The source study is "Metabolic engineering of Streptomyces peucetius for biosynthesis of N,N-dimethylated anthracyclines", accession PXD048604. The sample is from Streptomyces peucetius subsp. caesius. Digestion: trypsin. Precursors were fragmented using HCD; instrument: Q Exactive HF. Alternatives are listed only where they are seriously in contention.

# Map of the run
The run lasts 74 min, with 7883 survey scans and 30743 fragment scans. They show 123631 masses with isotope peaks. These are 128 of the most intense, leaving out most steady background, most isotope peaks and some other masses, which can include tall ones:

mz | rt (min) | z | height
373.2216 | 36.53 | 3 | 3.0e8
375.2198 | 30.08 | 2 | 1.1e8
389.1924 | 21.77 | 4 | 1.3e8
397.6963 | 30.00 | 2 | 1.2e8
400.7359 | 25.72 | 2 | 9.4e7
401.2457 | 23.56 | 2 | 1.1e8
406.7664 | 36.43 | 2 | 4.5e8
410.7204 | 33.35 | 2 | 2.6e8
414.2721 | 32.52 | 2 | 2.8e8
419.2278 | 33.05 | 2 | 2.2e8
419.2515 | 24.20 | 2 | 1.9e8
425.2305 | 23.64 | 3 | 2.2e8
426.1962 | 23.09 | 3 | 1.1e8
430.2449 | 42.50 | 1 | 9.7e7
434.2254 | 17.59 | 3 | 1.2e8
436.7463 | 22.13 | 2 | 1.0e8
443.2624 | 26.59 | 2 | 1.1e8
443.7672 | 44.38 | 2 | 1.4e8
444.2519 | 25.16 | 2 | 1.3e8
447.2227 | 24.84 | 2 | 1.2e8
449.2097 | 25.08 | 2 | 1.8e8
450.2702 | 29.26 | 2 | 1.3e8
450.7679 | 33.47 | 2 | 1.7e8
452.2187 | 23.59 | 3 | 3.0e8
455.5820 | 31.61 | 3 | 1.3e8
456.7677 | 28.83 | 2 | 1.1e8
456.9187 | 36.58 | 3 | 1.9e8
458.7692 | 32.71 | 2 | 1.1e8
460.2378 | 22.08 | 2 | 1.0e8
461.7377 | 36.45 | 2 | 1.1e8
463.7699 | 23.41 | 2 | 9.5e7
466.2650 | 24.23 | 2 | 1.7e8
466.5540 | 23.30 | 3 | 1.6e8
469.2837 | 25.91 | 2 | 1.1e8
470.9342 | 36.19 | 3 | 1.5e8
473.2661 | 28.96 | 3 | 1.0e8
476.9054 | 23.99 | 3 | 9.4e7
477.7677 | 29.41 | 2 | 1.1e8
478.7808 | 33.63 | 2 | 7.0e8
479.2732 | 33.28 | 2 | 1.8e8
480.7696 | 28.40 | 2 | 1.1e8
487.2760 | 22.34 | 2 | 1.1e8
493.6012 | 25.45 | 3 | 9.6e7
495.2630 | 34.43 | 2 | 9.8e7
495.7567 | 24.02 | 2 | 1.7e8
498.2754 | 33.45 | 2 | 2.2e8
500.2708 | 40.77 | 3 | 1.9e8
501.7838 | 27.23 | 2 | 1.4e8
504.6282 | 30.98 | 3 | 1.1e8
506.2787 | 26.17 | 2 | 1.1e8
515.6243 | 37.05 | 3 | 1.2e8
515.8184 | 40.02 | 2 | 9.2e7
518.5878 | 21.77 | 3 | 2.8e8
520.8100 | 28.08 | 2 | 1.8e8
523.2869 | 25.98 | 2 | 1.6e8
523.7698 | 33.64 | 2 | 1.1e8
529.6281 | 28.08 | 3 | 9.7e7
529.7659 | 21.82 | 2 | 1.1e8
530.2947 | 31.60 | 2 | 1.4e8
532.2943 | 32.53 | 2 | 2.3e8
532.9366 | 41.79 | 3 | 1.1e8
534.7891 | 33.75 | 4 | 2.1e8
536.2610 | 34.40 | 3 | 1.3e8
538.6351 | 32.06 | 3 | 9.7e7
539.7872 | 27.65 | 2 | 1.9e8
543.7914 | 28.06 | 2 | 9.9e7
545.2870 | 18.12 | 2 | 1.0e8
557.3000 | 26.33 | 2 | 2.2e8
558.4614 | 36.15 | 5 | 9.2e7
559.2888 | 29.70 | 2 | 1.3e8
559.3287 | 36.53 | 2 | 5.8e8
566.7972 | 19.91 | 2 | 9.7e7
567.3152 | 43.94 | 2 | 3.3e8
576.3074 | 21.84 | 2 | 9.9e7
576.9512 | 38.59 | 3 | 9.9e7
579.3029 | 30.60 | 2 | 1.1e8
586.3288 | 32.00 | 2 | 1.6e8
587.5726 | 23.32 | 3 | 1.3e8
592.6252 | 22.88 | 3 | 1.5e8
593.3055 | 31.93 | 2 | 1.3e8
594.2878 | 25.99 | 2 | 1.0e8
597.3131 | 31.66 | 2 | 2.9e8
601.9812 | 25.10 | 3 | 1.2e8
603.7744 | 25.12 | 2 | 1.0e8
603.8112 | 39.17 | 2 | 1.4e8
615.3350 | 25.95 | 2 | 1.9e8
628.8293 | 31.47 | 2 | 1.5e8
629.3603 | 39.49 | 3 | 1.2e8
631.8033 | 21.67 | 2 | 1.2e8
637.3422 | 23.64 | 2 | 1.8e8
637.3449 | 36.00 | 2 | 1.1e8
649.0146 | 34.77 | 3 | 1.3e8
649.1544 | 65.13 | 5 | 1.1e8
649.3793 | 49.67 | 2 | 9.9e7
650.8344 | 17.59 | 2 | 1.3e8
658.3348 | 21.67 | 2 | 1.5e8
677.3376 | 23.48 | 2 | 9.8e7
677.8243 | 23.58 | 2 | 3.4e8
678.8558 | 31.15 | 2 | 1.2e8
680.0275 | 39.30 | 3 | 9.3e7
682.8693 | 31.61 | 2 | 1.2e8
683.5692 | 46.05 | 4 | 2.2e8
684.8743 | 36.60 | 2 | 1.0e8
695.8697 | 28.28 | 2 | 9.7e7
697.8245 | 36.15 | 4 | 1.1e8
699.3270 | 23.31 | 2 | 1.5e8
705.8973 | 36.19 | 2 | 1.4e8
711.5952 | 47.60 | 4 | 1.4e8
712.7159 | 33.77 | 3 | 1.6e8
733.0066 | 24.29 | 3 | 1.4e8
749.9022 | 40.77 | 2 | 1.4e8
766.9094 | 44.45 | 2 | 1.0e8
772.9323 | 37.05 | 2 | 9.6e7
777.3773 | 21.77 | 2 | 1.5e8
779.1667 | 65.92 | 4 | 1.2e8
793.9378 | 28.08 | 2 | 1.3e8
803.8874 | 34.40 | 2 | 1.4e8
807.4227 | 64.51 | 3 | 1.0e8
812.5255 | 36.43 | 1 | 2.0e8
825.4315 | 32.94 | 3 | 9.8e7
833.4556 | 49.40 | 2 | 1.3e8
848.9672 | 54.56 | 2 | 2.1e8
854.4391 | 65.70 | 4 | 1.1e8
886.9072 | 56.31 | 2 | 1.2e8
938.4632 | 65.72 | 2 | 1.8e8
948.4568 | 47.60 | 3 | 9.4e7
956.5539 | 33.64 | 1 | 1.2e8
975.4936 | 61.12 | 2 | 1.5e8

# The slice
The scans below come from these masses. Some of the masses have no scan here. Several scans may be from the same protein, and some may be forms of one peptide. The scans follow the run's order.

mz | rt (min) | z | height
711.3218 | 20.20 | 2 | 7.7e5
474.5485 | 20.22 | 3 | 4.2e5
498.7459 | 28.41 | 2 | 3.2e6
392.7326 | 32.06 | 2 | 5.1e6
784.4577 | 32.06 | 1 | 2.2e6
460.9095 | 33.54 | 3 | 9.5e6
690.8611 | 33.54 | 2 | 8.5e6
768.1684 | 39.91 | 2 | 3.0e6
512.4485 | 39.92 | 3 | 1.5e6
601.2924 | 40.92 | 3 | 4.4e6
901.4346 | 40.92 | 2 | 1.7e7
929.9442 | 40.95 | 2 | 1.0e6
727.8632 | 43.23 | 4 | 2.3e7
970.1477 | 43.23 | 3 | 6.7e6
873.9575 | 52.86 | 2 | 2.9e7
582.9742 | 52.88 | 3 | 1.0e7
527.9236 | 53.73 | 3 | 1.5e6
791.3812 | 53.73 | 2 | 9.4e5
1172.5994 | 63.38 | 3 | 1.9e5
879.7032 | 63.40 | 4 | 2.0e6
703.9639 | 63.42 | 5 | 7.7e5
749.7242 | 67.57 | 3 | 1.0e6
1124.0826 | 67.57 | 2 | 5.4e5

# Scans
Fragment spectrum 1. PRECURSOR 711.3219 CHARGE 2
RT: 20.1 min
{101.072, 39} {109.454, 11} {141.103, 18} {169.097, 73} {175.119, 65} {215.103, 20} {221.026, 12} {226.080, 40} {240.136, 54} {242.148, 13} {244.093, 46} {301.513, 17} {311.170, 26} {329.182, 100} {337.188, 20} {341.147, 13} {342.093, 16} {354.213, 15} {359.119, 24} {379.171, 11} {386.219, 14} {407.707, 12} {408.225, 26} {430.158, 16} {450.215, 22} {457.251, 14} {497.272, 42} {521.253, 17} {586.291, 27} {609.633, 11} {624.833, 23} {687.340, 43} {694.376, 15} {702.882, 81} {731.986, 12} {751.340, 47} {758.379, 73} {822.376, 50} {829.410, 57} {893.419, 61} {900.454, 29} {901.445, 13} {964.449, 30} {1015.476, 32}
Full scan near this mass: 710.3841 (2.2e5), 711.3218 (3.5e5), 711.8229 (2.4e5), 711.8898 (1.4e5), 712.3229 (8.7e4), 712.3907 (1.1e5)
ID: VDQDAAATEAAGM[Oxidation]R 99%
Assignments: 101.072 is immonium Q, 175.119 is y1, 215.103 is b2, 359.119 is int(DQD), 379.171 is y3, 430.158 is int(DQDA), 450.215 is y4, 457.251 is y5-CH4SO, 521.253 is y5, 687.340 is y7-CH4SO, 751.340 is y7, 758.379 is y8-CH4SO, 822.376 is y8, 893.419 is y9, 900.454 is y10-CH4SO, 964.449 is y10, 1015.476 is y11-CH4SO

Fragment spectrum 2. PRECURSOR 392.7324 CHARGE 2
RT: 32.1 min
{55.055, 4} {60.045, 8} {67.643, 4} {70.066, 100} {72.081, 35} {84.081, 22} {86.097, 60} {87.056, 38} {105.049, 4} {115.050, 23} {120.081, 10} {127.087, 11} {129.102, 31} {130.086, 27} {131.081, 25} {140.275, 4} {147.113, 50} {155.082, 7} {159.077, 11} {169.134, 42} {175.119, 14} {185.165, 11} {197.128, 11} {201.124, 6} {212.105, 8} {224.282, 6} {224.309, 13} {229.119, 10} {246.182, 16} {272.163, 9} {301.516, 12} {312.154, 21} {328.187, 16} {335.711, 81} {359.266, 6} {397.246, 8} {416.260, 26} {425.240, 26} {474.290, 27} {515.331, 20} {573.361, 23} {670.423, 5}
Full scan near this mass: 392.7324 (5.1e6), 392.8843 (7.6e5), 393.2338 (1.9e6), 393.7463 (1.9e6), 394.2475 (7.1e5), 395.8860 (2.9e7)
ID: GGPVDLVK 99%
Assignments: 70.066 is immonium P, 72.081 is immonium V, 84.081 is immonium K-NH3, 86.097 is immonium L/I, 87.056 is a2, 115.050 is b2, 127.087 is int(GP-CO), 129.102 is y1-H2O, 130.086 is y1-NH3, 147.113 is y1, 155.082 is int(GP), 169.134 is int(PV-CO), 197.128 is int(PV), 201.124 is int(DL-CO), 212.105 is b3, 229.119 is int(DL), 246.182 is y2, 312.154 is int(PVD), 328.187 is int(VDL), 335.711 is y6++, 359.266 is y3, 425.240 is int(PVDL), 474.290 is y4, 573.361 is y5

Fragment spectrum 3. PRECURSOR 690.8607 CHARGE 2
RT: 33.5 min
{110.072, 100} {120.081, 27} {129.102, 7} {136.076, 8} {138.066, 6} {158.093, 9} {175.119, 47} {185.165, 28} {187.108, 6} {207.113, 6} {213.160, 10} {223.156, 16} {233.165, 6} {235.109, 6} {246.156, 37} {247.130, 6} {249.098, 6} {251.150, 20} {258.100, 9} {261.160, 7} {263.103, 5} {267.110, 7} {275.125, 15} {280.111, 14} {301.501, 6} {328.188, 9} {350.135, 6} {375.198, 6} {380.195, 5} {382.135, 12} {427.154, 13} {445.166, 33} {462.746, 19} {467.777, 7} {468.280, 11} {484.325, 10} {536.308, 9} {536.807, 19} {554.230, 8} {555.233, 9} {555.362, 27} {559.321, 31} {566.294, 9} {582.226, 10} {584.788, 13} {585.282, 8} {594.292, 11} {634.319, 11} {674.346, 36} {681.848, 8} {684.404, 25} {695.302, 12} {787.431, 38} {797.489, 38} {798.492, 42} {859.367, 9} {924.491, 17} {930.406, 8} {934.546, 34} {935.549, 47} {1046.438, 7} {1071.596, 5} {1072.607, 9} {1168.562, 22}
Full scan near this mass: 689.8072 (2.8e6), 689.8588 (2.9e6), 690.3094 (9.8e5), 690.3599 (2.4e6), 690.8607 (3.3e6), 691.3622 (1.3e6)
ID: IVDEHLDAIEAR 99%
Assignments: 110.072 is immonium H, 158.093 is y1-NH3, 175.119 is y1, 185.165 is a2, 213.160 is b2, 223.156 is int(HL-CO), 246.156 is y2, 249.098 is int(EH-H2O), 251.150 is int(HL), 267.110 is int(EH), 328.188 is b3, 375.198 is y3, 380.195 is int(EHL), 382.135 is int(DEH), 462.746 is y8++, 559.321 is y5, 566.294 is a5, 584.788 is y10++, 594.292 is b5, 634.319 is y11++, 674.346 is y6, 681.848 is precursor-H2O++, 787.431 is y7, 924.491 is y8, 1168.562 is y10

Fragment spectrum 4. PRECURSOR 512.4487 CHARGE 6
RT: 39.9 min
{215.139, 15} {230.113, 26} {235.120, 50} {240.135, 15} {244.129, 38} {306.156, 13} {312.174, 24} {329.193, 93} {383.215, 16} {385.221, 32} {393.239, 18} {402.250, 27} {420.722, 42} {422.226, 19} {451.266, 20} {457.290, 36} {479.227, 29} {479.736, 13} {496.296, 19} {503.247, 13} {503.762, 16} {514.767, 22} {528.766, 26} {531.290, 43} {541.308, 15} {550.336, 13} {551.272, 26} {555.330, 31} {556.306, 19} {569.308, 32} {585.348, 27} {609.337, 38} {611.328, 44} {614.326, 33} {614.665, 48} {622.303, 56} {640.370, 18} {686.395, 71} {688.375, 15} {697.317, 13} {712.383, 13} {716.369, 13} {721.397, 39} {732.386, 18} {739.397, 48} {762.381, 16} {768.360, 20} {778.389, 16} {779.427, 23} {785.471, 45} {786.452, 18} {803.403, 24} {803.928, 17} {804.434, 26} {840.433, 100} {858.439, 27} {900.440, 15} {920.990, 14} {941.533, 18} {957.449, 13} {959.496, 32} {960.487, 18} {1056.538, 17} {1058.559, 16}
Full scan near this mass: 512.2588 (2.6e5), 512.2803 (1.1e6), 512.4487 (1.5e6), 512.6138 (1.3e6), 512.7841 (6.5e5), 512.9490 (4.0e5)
ID: AVLRDPSFSVGVPHALHTQDGVVTQKPGR as its M+1 isotope 90%
Assignments: 244.129 is int(SVG), 306.156 is int(PHA), 329.193 is y3, 385.221 is int(LRD), 393.239 is y7++, 457.290 is y4, 555.330 is b5, 556.306 is b11-H2O++, 585.348 is y5, 614.326 is y17+++, 614.665 is y17+++ isotope, 686.395 is y6, 721.397 is b7-H2O, 739.397 is b7, 785.471 is y7, 803.928 is y15++, 804.434 is y15++ isotope, 920.990 is y17++

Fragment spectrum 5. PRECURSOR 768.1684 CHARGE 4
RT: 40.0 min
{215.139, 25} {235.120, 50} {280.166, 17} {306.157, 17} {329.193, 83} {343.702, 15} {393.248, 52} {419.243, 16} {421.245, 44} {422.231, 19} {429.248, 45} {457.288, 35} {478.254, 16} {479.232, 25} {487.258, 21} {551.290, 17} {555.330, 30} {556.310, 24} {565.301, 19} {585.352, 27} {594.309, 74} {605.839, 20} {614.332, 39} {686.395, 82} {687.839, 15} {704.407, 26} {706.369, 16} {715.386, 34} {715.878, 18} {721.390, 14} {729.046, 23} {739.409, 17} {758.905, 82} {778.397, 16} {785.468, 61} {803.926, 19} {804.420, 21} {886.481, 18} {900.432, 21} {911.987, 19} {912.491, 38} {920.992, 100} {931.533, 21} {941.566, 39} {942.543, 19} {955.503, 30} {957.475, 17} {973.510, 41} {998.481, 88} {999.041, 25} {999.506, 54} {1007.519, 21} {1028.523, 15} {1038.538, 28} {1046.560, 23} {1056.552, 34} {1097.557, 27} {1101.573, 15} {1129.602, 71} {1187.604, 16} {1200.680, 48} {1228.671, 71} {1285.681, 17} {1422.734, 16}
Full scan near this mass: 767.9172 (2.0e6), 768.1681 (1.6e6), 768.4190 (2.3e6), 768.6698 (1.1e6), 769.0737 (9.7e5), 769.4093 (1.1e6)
ID: AVLRDPSFSVGVPHALHTQDGVVTQKPGR as its M+1 isotope 99%
Assignments: 235.120 is int(PH), 306.157 is int(PHA), 329.193 is y3, 343.702 is y6++, 419.243 is int(PHAL), 457.288 is y4, 478.254 is b9-H2O++, 487.258 is b9++, 555.330 is b5, 565.301 is b11++, 585.352 is y5, 605.839 is b12-H2O++, 614.332 is y17+++, 686.395 is y6, 721.390 is b7-H2O, 729.046 is b21+++, 739.409 is b7, 758.905 is b15-NH3++, 785.468 is y7, 803.926 is y15++, 886.481 is b8, 911.987 is y17-H2O++, 912.491 is y17-NH3++, 920.992 is y17++, 941.566 is y9, 955.503 is b9-H2O, 973.510 is b9, 999.041 is y19++, 1129.602 is b11, 1200.680 is a12, 1228.671 is b12, 1285.681 is y12, 1422.734 is y13

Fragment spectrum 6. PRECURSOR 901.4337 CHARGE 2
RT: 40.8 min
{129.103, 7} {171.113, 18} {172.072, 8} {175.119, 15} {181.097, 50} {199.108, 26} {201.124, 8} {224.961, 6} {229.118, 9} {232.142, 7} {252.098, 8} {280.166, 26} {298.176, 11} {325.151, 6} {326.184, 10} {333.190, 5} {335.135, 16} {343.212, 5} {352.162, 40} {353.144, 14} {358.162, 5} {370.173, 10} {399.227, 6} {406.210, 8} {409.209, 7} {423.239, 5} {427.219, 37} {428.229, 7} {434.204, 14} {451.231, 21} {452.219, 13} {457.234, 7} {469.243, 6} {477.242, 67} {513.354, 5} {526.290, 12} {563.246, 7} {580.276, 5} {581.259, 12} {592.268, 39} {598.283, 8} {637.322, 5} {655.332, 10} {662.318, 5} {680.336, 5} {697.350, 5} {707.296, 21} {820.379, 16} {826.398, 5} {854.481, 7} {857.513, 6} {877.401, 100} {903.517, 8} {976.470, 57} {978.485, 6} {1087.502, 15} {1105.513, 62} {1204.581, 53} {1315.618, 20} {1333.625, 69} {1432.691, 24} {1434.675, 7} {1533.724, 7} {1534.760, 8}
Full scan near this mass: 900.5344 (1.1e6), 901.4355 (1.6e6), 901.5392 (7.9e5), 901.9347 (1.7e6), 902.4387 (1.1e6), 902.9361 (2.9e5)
ID: GNPTVEVEVGLDDGSTGR 99%
Assignments: 171.113 is int(GL), 172.072 is b2, 175.119 is y1, 181.097 is int(PT-H2O), 199.108 is int(PT), 201.124 is int(TV), 229.118 is int(VE), 232.142 is y2, 252.098 is b3-NH3, 280.166 is int(PTV-H2O), 298.176 is int(PTV), 333.190 is y3, 352.162 is b4-H2O, 353.144 is b4-NH3, 358.162 is int(EVE), 370.173 is b4, 399.227 is int(EVGL), 427.219 is int(PTVE), 451.231 is b5-H2O, 452.219 is b5-NH3, 469.243 is b5, 477.242 is y5, 526.290 is int(PTVEV), 580.276 is b6-H2O, 581.259 is b6-NH3, 592.268 is y6, 598.283 is b6, 655.332 is int(PTVEVE), 697.350 is b7, 707.296 is y7, 820.379 is y8, 826.398 is b8, 877.401 is y9, 976.470 is y10, 1087.502 is y11-H2O, 1105.513 is y11, 1204.581 is y12, 1315.618 is y13-H2O, 1333.625 is y13, 1432.691 is y14

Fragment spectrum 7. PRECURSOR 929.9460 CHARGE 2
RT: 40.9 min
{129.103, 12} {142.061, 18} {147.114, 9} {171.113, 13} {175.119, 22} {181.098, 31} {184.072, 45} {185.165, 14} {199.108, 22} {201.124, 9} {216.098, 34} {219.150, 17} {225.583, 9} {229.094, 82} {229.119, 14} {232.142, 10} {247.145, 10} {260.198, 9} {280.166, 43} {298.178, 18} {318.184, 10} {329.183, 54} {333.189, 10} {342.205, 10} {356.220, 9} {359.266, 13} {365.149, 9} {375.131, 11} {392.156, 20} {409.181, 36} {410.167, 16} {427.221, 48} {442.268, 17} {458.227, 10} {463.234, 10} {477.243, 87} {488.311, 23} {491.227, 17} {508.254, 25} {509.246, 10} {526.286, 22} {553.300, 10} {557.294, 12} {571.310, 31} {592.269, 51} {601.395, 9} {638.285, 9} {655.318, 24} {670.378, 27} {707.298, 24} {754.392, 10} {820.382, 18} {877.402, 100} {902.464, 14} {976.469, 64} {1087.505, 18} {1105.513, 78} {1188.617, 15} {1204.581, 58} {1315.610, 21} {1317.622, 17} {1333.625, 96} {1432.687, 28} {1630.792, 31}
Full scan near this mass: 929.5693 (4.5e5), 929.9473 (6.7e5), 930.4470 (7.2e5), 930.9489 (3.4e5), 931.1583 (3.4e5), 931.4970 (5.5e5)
Relative to scan 6, this peptide measures about 57.02 Da heavier. The peaks in common include that scan's y7, y8, y9, y10, y11, y12, y13 and y14. Moved by the same mass: scan 6's b2 to 229.094.
ID: [Carbamidomethyl]-GNPTVEVEVGLDDGSTGR 65%; or anything else 35%
Assignments: 171.113 is int(GL), 175.119 is y1, 181.098 is int(PT-H2O), 199.108 is int(PT), 201.124 is int(TV), 229.094 is b2, 229.119 is int(VE), 232.142 is y2, 280.166 is int(PTV-H2O), 298.178 is int(PTV), 333.189 is y3, 409.181 is b4-H2O, 410.167 is b4-NH3, 427.221 is int(PTVE), 477.243 is y5, 508.254 is b5-H2O, 526.286 is int(PTVEV), 592.269 is y6, 638.285 is b6-NH3, 707.298 is y7, 820.382 is y8, 877.402 is y9, 976.469 is y10, 1087.505 is y11-H2O, 1105.513 is y11, 1204.581 is y12, 1315.610 is y13-H2O, 1333.625 is y13, 1432.687 is y14, 1630.792 is y16

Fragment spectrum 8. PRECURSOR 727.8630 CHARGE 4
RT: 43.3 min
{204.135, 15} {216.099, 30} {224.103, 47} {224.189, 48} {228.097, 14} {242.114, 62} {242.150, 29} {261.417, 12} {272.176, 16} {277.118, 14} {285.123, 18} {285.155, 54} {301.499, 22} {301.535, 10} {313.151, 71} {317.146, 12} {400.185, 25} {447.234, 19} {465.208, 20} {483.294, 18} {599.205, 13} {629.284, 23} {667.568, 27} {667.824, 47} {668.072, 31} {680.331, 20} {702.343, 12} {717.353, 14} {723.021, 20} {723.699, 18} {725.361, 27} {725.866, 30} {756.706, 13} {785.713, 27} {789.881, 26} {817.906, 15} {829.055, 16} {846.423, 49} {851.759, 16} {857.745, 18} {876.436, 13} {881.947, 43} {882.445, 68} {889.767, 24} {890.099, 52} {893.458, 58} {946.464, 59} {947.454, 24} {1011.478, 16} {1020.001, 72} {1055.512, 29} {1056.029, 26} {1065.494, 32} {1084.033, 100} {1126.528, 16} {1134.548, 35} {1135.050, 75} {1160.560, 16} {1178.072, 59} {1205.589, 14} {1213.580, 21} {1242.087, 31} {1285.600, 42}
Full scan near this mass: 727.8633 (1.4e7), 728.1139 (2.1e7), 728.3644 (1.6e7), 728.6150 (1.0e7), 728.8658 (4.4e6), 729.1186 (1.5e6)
ID: AAVPSGASTGAFEALELRDGDQNRYQGK 99%
Assignments: 204.135 is y2, 216.099 is int(SGA), 224.103 is int(PSG-H2O), 242.114 is int(PSG), 242.150 is b3, 277.118 is int(FE), 313.151 is int(PSGA), 317.146 is int(GAST), 447.234 is y7++, 667.568 is y25++++, 667.824 is y25++++ isotope, 668.072 is y25++++ 2nd isotope, 680.331 is y17+++, 723.021 is y19+++, 725.361 is y12++, 725.866 is y12++ isotope, 756.706 is y20+++, 785.713 is y21+++, 789.881 is y13++, 846.423 is y14++, 876.436 is y7-NH3, 881.947 is y15++, 882.445 is y15++ isotope, 889.767 is y25+++, 890.099 is y25+++ isotope, 893.458 is y7, 946.464 is y16++, 1011.478 is y17-NH3++, 1020.001 is y17++, 1055.512 is y18++, 1065.494 is y9, 1084.033 is y19++, 1134.548 is y20++, 1135.050 is y20++ isotope, 1178.072 is y21++, 1213.580 is y22++, 1242.087 is y23++, 1285.600 is y24++

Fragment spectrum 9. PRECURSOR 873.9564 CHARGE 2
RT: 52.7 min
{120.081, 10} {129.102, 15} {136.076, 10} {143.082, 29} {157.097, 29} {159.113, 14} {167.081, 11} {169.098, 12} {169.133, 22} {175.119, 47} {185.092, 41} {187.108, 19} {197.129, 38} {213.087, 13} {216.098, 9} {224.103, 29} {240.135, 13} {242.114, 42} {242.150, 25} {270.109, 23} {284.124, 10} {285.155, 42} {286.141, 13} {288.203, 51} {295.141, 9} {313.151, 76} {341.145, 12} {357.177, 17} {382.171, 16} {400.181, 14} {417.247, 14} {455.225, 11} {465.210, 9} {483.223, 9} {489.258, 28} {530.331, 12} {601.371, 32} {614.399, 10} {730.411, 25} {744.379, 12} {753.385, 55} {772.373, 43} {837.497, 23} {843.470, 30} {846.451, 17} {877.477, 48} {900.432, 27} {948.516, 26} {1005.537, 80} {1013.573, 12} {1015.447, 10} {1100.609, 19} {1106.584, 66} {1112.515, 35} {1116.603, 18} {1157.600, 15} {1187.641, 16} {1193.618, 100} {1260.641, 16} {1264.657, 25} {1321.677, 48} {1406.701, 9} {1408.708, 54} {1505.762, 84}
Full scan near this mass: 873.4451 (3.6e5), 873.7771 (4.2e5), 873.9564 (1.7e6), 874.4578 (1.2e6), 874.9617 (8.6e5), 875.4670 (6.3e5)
ID: AAVPSGASTGAFEALELR 70%; or AAVPSGASTGAFEAIELR 25%
Mass alone cannot separate the I and L versions.
Assignments (best match): 120.081 is immonium F, 143.082 is b2, 157.097 is int(PS-CO), 167.081 is int(PS-H2O), 169.133 is int(VP-CO), 175.119 is y1, 185.092 is int(PS), 197.129 is int(VP), 216.098 is int(SGA), 224.103 is int(PSG-H2O), 242.114 is int(PSG), 242.150 is b3, 288.203 is y2, 313.151 is int(PSGA), 400.181 is int(PSGAS), 417.247 is y3, 530.331 is y4, 601.371 is y5, 730.411 is y6, 744.379 is y15-H2O++, 753.385 is y15++, 877.477 is y7, 948.516 is y8, 1005.537 is y9, 1106.584 is y10, 1193.618 is y11, 1264.657 is y12, 1321.677 is y13, 1408.708 is y14, 1505.762 is y15

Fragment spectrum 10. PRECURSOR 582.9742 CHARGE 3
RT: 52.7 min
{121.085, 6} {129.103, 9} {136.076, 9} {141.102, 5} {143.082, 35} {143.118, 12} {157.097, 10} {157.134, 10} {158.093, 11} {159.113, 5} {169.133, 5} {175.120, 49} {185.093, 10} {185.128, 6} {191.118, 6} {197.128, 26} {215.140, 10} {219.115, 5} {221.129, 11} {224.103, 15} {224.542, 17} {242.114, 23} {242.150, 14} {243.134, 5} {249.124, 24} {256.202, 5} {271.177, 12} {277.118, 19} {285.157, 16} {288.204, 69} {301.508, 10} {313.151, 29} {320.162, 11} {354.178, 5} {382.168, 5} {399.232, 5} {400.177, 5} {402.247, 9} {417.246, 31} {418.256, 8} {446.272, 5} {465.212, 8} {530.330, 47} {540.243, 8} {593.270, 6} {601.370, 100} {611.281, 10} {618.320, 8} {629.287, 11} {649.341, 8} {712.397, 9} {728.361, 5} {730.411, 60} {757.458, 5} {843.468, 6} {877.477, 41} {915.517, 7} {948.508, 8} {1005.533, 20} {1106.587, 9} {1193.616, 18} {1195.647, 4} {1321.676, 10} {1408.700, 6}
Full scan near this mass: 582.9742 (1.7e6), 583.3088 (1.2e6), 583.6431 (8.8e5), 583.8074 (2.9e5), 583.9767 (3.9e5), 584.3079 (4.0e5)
ID: AAVPSGASTGAFEALELR 70%; or AAVPSGASTGAFEAIELR 25%
Mass alone cannot separate the I and L versions.
Assignments (best match): 143.082 is b2, 157.097 is int(PS-CO), 157.134 is int(AL-CO), 158.093 is y1-NH3, 169.133 is int(VP-CO), 175.120 is y1, 185.093 is int(PS), 185.128 is int(AL), 191.118 is int(AF-CO), 197.128 is int(VP), 215.140 is int(LE-CO), 219.115 is int(AF), 224.103 is int(PSG-H2O), 242.114 is int(PSG), 242.150 is b3, 243.134 is int(LE), 249.124 is int(FE-CO), 271.177 is y2-NH3, 277.118 is int(FE), 288.204 is y2, 313.151 is int(PSGA), 399.232 is y3-H2O, 417.246 is y3, 530.330 is y4, 601.370 is y5, 712.397 is y6-H2O, 730.411 is y6, 877.477 is y7, 948.508 is y8, 1005.533 is y9, 1106.587 is y10, 1193.616 is y11, 1321.676 is y13, 1408.700 is y14

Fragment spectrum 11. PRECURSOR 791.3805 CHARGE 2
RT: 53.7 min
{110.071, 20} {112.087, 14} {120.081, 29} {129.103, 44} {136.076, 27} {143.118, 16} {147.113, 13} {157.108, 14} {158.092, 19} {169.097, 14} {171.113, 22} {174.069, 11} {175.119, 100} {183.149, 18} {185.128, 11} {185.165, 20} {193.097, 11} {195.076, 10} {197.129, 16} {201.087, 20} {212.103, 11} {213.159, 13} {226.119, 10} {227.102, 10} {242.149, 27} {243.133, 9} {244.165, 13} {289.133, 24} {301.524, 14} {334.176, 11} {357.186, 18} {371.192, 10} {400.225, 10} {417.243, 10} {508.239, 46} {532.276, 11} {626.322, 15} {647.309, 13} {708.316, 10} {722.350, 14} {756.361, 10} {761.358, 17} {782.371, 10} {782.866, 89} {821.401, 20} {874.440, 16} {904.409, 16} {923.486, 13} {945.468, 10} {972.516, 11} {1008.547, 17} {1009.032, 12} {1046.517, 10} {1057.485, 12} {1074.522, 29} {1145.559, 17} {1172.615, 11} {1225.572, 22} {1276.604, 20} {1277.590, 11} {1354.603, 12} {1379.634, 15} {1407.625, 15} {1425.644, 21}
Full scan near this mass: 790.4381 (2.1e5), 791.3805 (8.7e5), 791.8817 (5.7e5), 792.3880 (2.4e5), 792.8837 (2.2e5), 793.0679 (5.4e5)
ID: RAEFQEIAEAMMR 99%
Assignments: 112.087 is immonium R-NH3, 120.081 is immonium F, 157.108 is y1-H2O, 158.092 is y1-NH3, 175.119 is y1, 185.128 is int(IA), 201.087 is int(AE), 243.133 is int(EI), 289.133 is y2-NH3, 357.186 is b3, 371.192 is int(QEI), 508.239 is y4, 708.316 is y6, 761.358 is b6, 782.371 is precursor-H2O++, 782.866 is precursor-NH3++, 821.401 is y7, 874.440 is b7, 945.468 is b8, 1057.485 is b9-NH3, 1074.522 is b9, 1145.559 is b10, 1225.572 is y10, 1276.604 is b11, 1354.603 is y11, 1407.625 is b12, 1425.644 is y12

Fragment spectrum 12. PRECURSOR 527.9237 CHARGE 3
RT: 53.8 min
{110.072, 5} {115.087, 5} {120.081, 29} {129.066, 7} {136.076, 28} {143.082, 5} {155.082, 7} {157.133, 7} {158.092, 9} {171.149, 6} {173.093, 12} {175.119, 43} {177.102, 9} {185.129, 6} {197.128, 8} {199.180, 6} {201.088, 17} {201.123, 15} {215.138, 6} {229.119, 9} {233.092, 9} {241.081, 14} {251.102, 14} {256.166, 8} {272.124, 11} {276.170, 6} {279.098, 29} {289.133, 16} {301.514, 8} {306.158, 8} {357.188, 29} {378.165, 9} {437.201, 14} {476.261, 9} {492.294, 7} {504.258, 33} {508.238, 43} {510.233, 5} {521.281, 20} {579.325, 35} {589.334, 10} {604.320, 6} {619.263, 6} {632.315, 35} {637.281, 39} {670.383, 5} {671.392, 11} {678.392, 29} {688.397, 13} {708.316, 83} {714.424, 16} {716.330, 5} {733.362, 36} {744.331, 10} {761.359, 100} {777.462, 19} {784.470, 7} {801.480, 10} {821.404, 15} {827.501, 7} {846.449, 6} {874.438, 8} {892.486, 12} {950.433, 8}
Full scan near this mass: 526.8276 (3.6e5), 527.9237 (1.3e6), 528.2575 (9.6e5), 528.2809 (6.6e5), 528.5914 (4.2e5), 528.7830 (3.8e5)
Same neutral mass as scan 11, in a different charge state and at about the same time. Shared peaks include scan 11's b3, b6, b7, y1, y4, y6 and y7.
ID: RAEFQEIAEAMMR 99%
Assignments: 120.081 is immonium F, 157.133 is int(IA-CO), 158.092 is y1-NH3, 173.093 is int(AE-CO), 175.119 is y1, 185.129 is int(IA), 201.088 is int(AE), 272.124 is int(AEA), 289.133 is y2-NH3, 306.158 is y2, 357.188 is b3, 437.201 is y3, 476.261 is a4, 504.258 is b4, 508.238 is y4, 604.320 is a5, 632.315 is b5, 637.281 is y5, 708.316 is y6, 733.362 is a6, 744.331 is b6-NH3, 761.359 is b6, 821.404 is y7, 846.449 is a7, 874.438 is b7
Likely interfering peptide: YDVVSFLGR, 2+, precursor 528.28. Ions: 279.098 is b2, 378.165 is b3, 492.294 is y4, 579.325 is y5, 678.392 is y6, 777.462 is y7, 892.486 is y8

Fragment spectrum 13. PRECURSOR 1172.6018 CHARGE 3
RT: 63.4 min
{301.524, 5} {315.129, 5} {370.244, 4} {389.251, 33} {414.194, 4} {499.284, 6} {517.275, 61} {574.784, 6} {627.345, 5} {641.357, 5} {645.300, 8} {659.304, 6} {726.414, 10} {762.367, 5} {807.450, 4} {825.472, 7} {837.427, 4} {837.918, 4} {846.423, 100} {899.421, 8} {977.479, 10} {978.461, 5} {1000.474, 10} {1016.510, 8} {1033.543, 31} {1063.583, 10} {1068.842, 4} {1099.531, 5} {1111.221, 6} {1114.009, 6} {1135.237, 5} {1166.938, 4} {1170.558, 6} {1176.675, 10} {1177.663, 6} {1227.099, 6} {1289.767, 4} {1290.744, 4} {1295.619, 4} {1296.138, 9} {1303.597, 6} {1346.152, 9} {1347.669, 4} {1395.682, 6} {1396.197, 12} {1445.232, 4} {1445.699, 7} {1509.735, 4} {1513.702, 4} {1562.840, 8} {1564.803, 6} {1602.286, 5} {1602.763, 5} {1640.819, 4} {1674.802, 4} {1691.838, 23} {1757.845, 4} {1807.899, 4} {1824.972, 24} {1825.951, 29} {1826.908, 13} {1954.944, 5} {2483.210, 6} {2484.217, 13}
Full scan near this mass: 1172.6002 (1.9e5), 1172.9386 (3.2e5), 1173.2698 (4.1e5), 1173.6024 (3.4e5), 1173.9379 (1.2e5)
ID: IAKGEQVVTHLLSADFDPAFVEDPERFDITR 99%
Assignments: 315.129 is int(GEQ), 370.244 is b4, 389.251 is y3, 414.194 is int(GEQV), 499.284 is b5, 517.275 is y8++, 574.784 is y9++, 627.345 is b6, 645.300 is int(PERFD), 659.304 is int(PAFVED), 726.414 is b7, 762.367 is y12++, 807.450 is y6, 825.472 is b8, 837.427 is y14-H2O++, 837.918 is y14-NH3++, 846.423 is y14++, 977.479 is y16++, 1016.510 is y8-NH3, 1033.543 is y8, 1063.583 is b10, 1111.221 is y29+++, 1114.009 is y19++, 1166.938 is precursor-NH3+++, 1170.558 is y20++, 1176.675 is b11, 1227.099 is y21++, 1289.767 is b12, 1295.619 is y22++, 1346.152 is y23++, 1395.682 is y24++, 1445.232 is y25++, 1562.840 is b15, 1602.286 is y28++, 1674.802 is y14-NH3, 1691.838 is y14, 1807.899 is b17-NH3, 1824.972 is b17, 2483.210 is b23, 2484.217 is b23 isotope

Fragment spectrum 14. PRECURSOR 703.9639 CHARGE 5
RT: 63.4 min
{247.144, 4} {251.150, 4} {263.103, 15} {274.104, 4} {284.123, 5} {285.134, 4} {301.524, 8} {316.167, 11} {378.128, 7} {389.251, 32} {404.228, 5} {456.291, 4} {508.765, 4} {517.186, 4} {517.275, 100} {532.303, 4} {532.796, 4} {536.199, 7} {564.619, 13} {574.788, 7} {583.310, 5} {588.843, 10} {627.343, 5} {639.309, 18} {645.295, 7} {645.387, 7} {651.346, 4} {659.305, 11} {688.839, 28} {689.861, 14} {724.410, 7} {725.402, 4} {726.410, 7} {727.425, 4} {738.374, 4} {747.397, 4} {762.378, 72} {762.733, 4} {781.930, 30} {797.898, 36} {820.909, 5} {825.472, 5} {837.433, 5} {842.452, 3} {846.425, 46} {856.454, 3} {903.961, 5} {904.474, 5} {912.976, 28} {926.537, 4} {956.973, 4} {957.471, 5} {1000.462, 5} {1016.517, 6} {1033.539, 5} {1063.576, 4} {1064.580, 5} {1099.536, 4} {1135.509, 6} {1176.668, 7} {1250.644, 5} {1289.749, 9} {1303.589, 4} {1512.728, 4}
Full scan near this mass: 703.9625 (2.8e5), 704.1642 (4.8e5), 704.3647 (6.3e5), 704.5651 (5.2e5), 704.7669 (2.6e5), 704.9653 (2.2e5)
Same neutral mass as scan 13, in a different charge state and at about the same time. Recurring here: that scan's b11, b12, y3, y8, y8++, y9++, y12++ and y14++.
ID: IAKGEQVVTHLLSADFDPAFVEDPERFDITR 99%
Assignments: 247.144 is int(FV), 251.150 is int(HL), 263.103 is int(DF), 274.104 is int(SAD), 284.123 is int(DPA), 316.167 is int(PAF), 378.128 is int(DFD), 389.251 is y3, 404.228 is y6++, 508.765 is y8-NH3++, 517.275 is y8++, 532.303 is b10++, 564.619 is y14+++, 574.788 is y9++, 588.843 is b11++, 627.343 is b6, 639.309 is y10++, 645.295 is int(PERFD), 645.387 is b12++, 651.346 is y5, 659.305 is int(PAFVED), 688.839 is y11++, 724.410 is b14++, 726.410 is b7, 762.378 is y12++, 781.930 is b15++, 797.898 is y13++, 825.472 is b8, 837.433 is y14-H2O++, 846.425 is y14++, 903.961 is b17-H2O++, 904.474 is b17-NH3++, 912.976 is b17++, 926.537 is b9, 1016.517 is y8-NH3, 1033.539 is y8, 1063.576 is b10, 1064.580 is b10 isotope, 1176.668 is b11, 1289.749 is b12

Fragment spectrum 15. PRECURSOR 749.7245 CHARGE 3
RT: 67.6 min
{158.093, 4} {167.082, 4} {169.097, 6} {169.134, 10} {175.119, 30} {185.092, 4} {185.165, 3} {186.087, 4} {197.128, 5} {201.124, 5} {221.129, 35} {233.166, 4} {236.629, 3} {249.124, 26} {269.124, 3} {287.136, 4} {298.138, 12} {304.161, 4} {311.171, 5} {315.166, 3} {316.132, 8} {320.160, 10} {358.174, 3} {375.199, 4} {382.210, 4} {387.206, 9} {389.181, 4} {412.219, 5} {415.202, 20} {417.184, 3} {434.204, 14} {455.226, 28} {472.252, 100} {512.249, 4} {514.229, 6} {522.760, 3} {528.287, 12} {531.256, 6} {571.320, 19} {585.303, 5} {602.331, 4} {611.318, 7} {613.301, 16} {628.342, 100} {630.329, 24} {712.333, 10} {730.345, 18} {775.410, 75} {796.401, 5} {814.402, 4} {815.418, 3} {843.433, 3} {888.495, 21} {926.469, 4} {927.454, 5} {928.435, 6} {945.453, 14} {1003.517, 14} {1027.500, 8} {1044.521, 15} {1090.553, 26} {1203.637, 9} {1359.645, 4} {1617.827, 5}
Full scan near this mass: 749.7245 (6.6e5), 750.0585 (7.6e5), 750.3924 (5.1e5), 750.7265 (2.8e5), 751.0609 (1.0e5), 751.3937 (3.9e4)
ID: TFANPVPSMVISDLFGVPAER 99%
Assignments: 158.093 is y1-NH3, 167.082 is int(PS-H2O), 169.097 is int(PA), 169.134 is int(PV-CO), 175.119 is y1, 185.092 is int(PS), 186.087 is int(AN), 197.128 is int(PV), 201.124 is int(IS), 221.129 is a2, 236.629 is y4++, 249.124 is b2, 287.136 is y2-NH3, 298.138 is int(PAE), 304.161 is y2, 311.171 is int(NPV), 316.132 is int(PSM), 320.160 is b3, 358.174 is y3-NH3, 375.199 is y3, 382.210 is int(ANPV), 415.202 is int(VPSM), 434.204 is b4, 455.226 is y4-NH3, 472.252 is y4, 514.229 is b5-NH3, 528.287 is int(PSMVI), 531.256 is b5, 571.320 is y5, 602.331 is a6, 611.318 is y6-NH3, 613.301 is b6-NH3, 628.342 is y6, 630.329 is b6, 775.410 is y7, 796.401 is b8-H2O, 814.402 is b8, 888.495 is y8, 945.453 is b9, 1003.517 is y9, 1027.500 is b10-NH3, 1044.521 is b10, 1090.553 is y10, 1203.637 is y11, 1617.827 is y15

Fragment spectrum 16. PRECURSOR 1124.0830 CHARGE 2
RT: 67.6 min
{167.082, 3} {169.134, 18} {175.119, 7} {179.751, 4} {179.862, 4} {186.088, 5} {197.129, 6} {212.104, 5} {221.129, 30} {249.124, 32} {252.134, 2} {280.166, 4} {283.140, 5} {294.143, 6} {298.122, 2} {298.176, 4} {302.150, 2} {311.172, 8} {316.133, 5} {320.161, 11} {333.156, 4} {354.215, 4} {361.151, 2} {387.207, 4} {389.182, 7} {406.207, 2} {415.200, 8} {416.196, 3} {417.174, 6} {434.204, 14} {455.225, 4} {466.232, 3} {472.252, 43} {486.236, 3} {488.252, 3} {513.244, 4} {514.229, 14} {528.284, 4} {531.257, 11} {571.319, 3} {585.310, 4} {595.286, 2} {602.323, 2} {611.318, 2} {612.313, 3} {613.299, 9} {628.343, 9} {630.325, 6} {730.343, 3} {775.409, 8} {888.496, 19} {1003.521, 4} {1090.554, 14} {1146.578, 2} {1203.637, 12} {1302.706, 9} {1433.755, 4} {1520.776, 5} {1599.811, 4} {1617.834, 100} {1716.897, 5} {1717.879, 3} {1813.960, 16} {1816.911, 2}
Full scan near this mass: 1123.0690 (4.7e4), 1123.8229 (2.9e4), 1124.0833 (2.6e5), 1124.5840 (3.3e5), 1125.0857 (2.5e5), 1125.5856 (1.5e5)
The same neutral mass as scan 15, in a different charge state and at about the same time. Recurring here: scan 15's y5, y6, y7, y8, y9, y10, y11 and y15.
ID: TFANPVPSMVISDLFGVPAER 99%
Assignments: 169.134 is int(PV-CO), 175.119 is y1, 186.088 is int(AN), 197.129 is int(PV), 212.104 is int(NP), 221.129 is a2, 249.124 is b2, 283.140 is int(ANP), 298.122 is int(PSM-H2O), 302.150 is b3-H2O, 311.172 is int(NPV), 316.133 is int(PSM), 320.161 is b3, 333.156 is int(FAN), 406.207 is a4, 415.200 is int(VPSM), 416.196 is b4-H2O, 417.174 is b4-NH3, 434.204 is b4, 455.225 is y4-NH3, 472.252 is y4, 513.244 is b5-H2O, 514.229 is b5-NH3, 528.284 is int(PSMVI), 531.257 is b5, 571.319 is y5, 602.323 is y11++, 611.318 is y6-NH3, 612.313 is b6-H2O, 613.299 is b6-NH3, 628.343 is y6, 630.325 is b6, 775.409 is y7, 888.496 is y8, 1003.521 is y9, 1090.554 is y10, 1203.637 is y11, 1302.706 is y12, 1433.755 is y13, 1520.776 is y14, 1599.811 is y15-H2O, 1617.834 is y15, 1716.897 is y16, 1813.960 is y17

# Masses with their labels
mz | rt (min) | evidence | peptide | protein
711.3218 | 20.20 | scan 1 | VDQDAAATEAAGM[Oxidation]R | Putative cytochrome P450 (Q70AS3)
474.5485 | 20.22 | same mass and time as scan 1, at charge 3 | VDQDAAATEAAGM[Oxidation]R | Putative cytochrome P450 (Q70AS3)
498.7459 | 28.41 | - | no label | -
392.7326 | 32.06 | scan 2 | GGPVDLVK | Putative cytochrome P450 (Q70AS3)
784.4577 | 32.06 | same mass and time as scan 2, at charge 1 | GGPVDLVK | Putative cytochrome P450 (Q70AS3)
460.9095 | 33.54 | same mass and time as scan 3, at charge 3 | IVDEHLDAIEAR | Putative cytochrome P450 (Q70AS3)
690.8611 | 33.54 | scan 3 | IVDEHLDAIEAR | Putative cytochrome P450 (Q70AS3)
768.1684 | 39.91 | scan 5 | AVLRDPSFSVGVPHALHTQDGVVTQKPGR as its M+1 isotope | Putative cytochrome P450 (Q70AS3)
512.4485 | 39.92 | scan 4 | AVLRDPSFSVGVPHALHTQDGVVTQKPGR as its M+1 isotope | Putative cytochrome P450 (Q70AS3)
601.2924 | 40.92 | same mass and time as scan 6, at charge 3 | GNPTVEVEVGLDDGSTGR | eno
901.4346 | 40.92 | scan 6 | GNPTVEVEVGLDDGSTGR | eno
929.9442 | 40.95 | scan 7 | [Carbamidomethyl]-GNPTVEVEVGLDDGSTGR (uncertain) | eno, if the peptide is right
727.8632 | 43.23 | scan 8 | AAVPSGASTGAFEALELRDGDQNRYQGK | eno
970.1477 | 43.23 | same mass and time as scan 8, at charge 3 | AAVPSGASTGAFEALELRDGDQNRYQGK | eno
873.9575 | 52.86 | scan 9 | AAVPSGASTGAFEALELR (I or L uncertain) | eno
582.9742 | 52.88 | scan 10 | AAVPSGASTGAFEALELR (I or L uncertain) | eno
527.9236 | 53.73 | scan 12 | RAEFQEIAEAMMR | Putative cytochrome P450 (Q70AS3)
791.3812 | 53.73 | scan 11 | RAEFQEIAEAMMR | Putative cytochrome P450 (Q70AS3)
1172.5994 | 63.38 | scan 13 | IAKGEQVVTHLLSADFDPAFVEDPERFDITR | Putative cytochrome P450 (Q70AS3)
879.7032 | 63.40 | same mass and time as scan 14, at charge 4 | IAKGEQVVTHLLSADFDPAFVEDPERFDITR | Putative cytochrome P450 (Q70AS3)
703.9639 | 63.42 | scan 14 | IAKGEQVVTHLLSADFDPAFVEDPERFDITR | Putative cytochrome P450 (Q70AS3)
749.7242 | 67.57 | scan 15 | TFANPVPSMVISDLFGVPAER | Putative cytochrome P450 (Q70AS3)
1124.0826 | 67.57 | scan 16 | TFANPVPSMVISDLFGVPAER | Putative cytochrome P450 (Q70AS3)

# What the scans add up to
- Scans 1, 2, 3, 4, 5, 11, 12, 13, 14, 15 and 16: 7 peptides of Putative cytochrome P450 (cyp7863, Q70AS3). These scans cover residues 56-84, 121-188 and 303-333 of its 399 residues.
- Scans 6, 8, 9 and 10: 3 peptides of Enolase (eno, A0ABY6I711). These scans cover residues 19-64 of its 430 residues. Scan 7 may belong here too.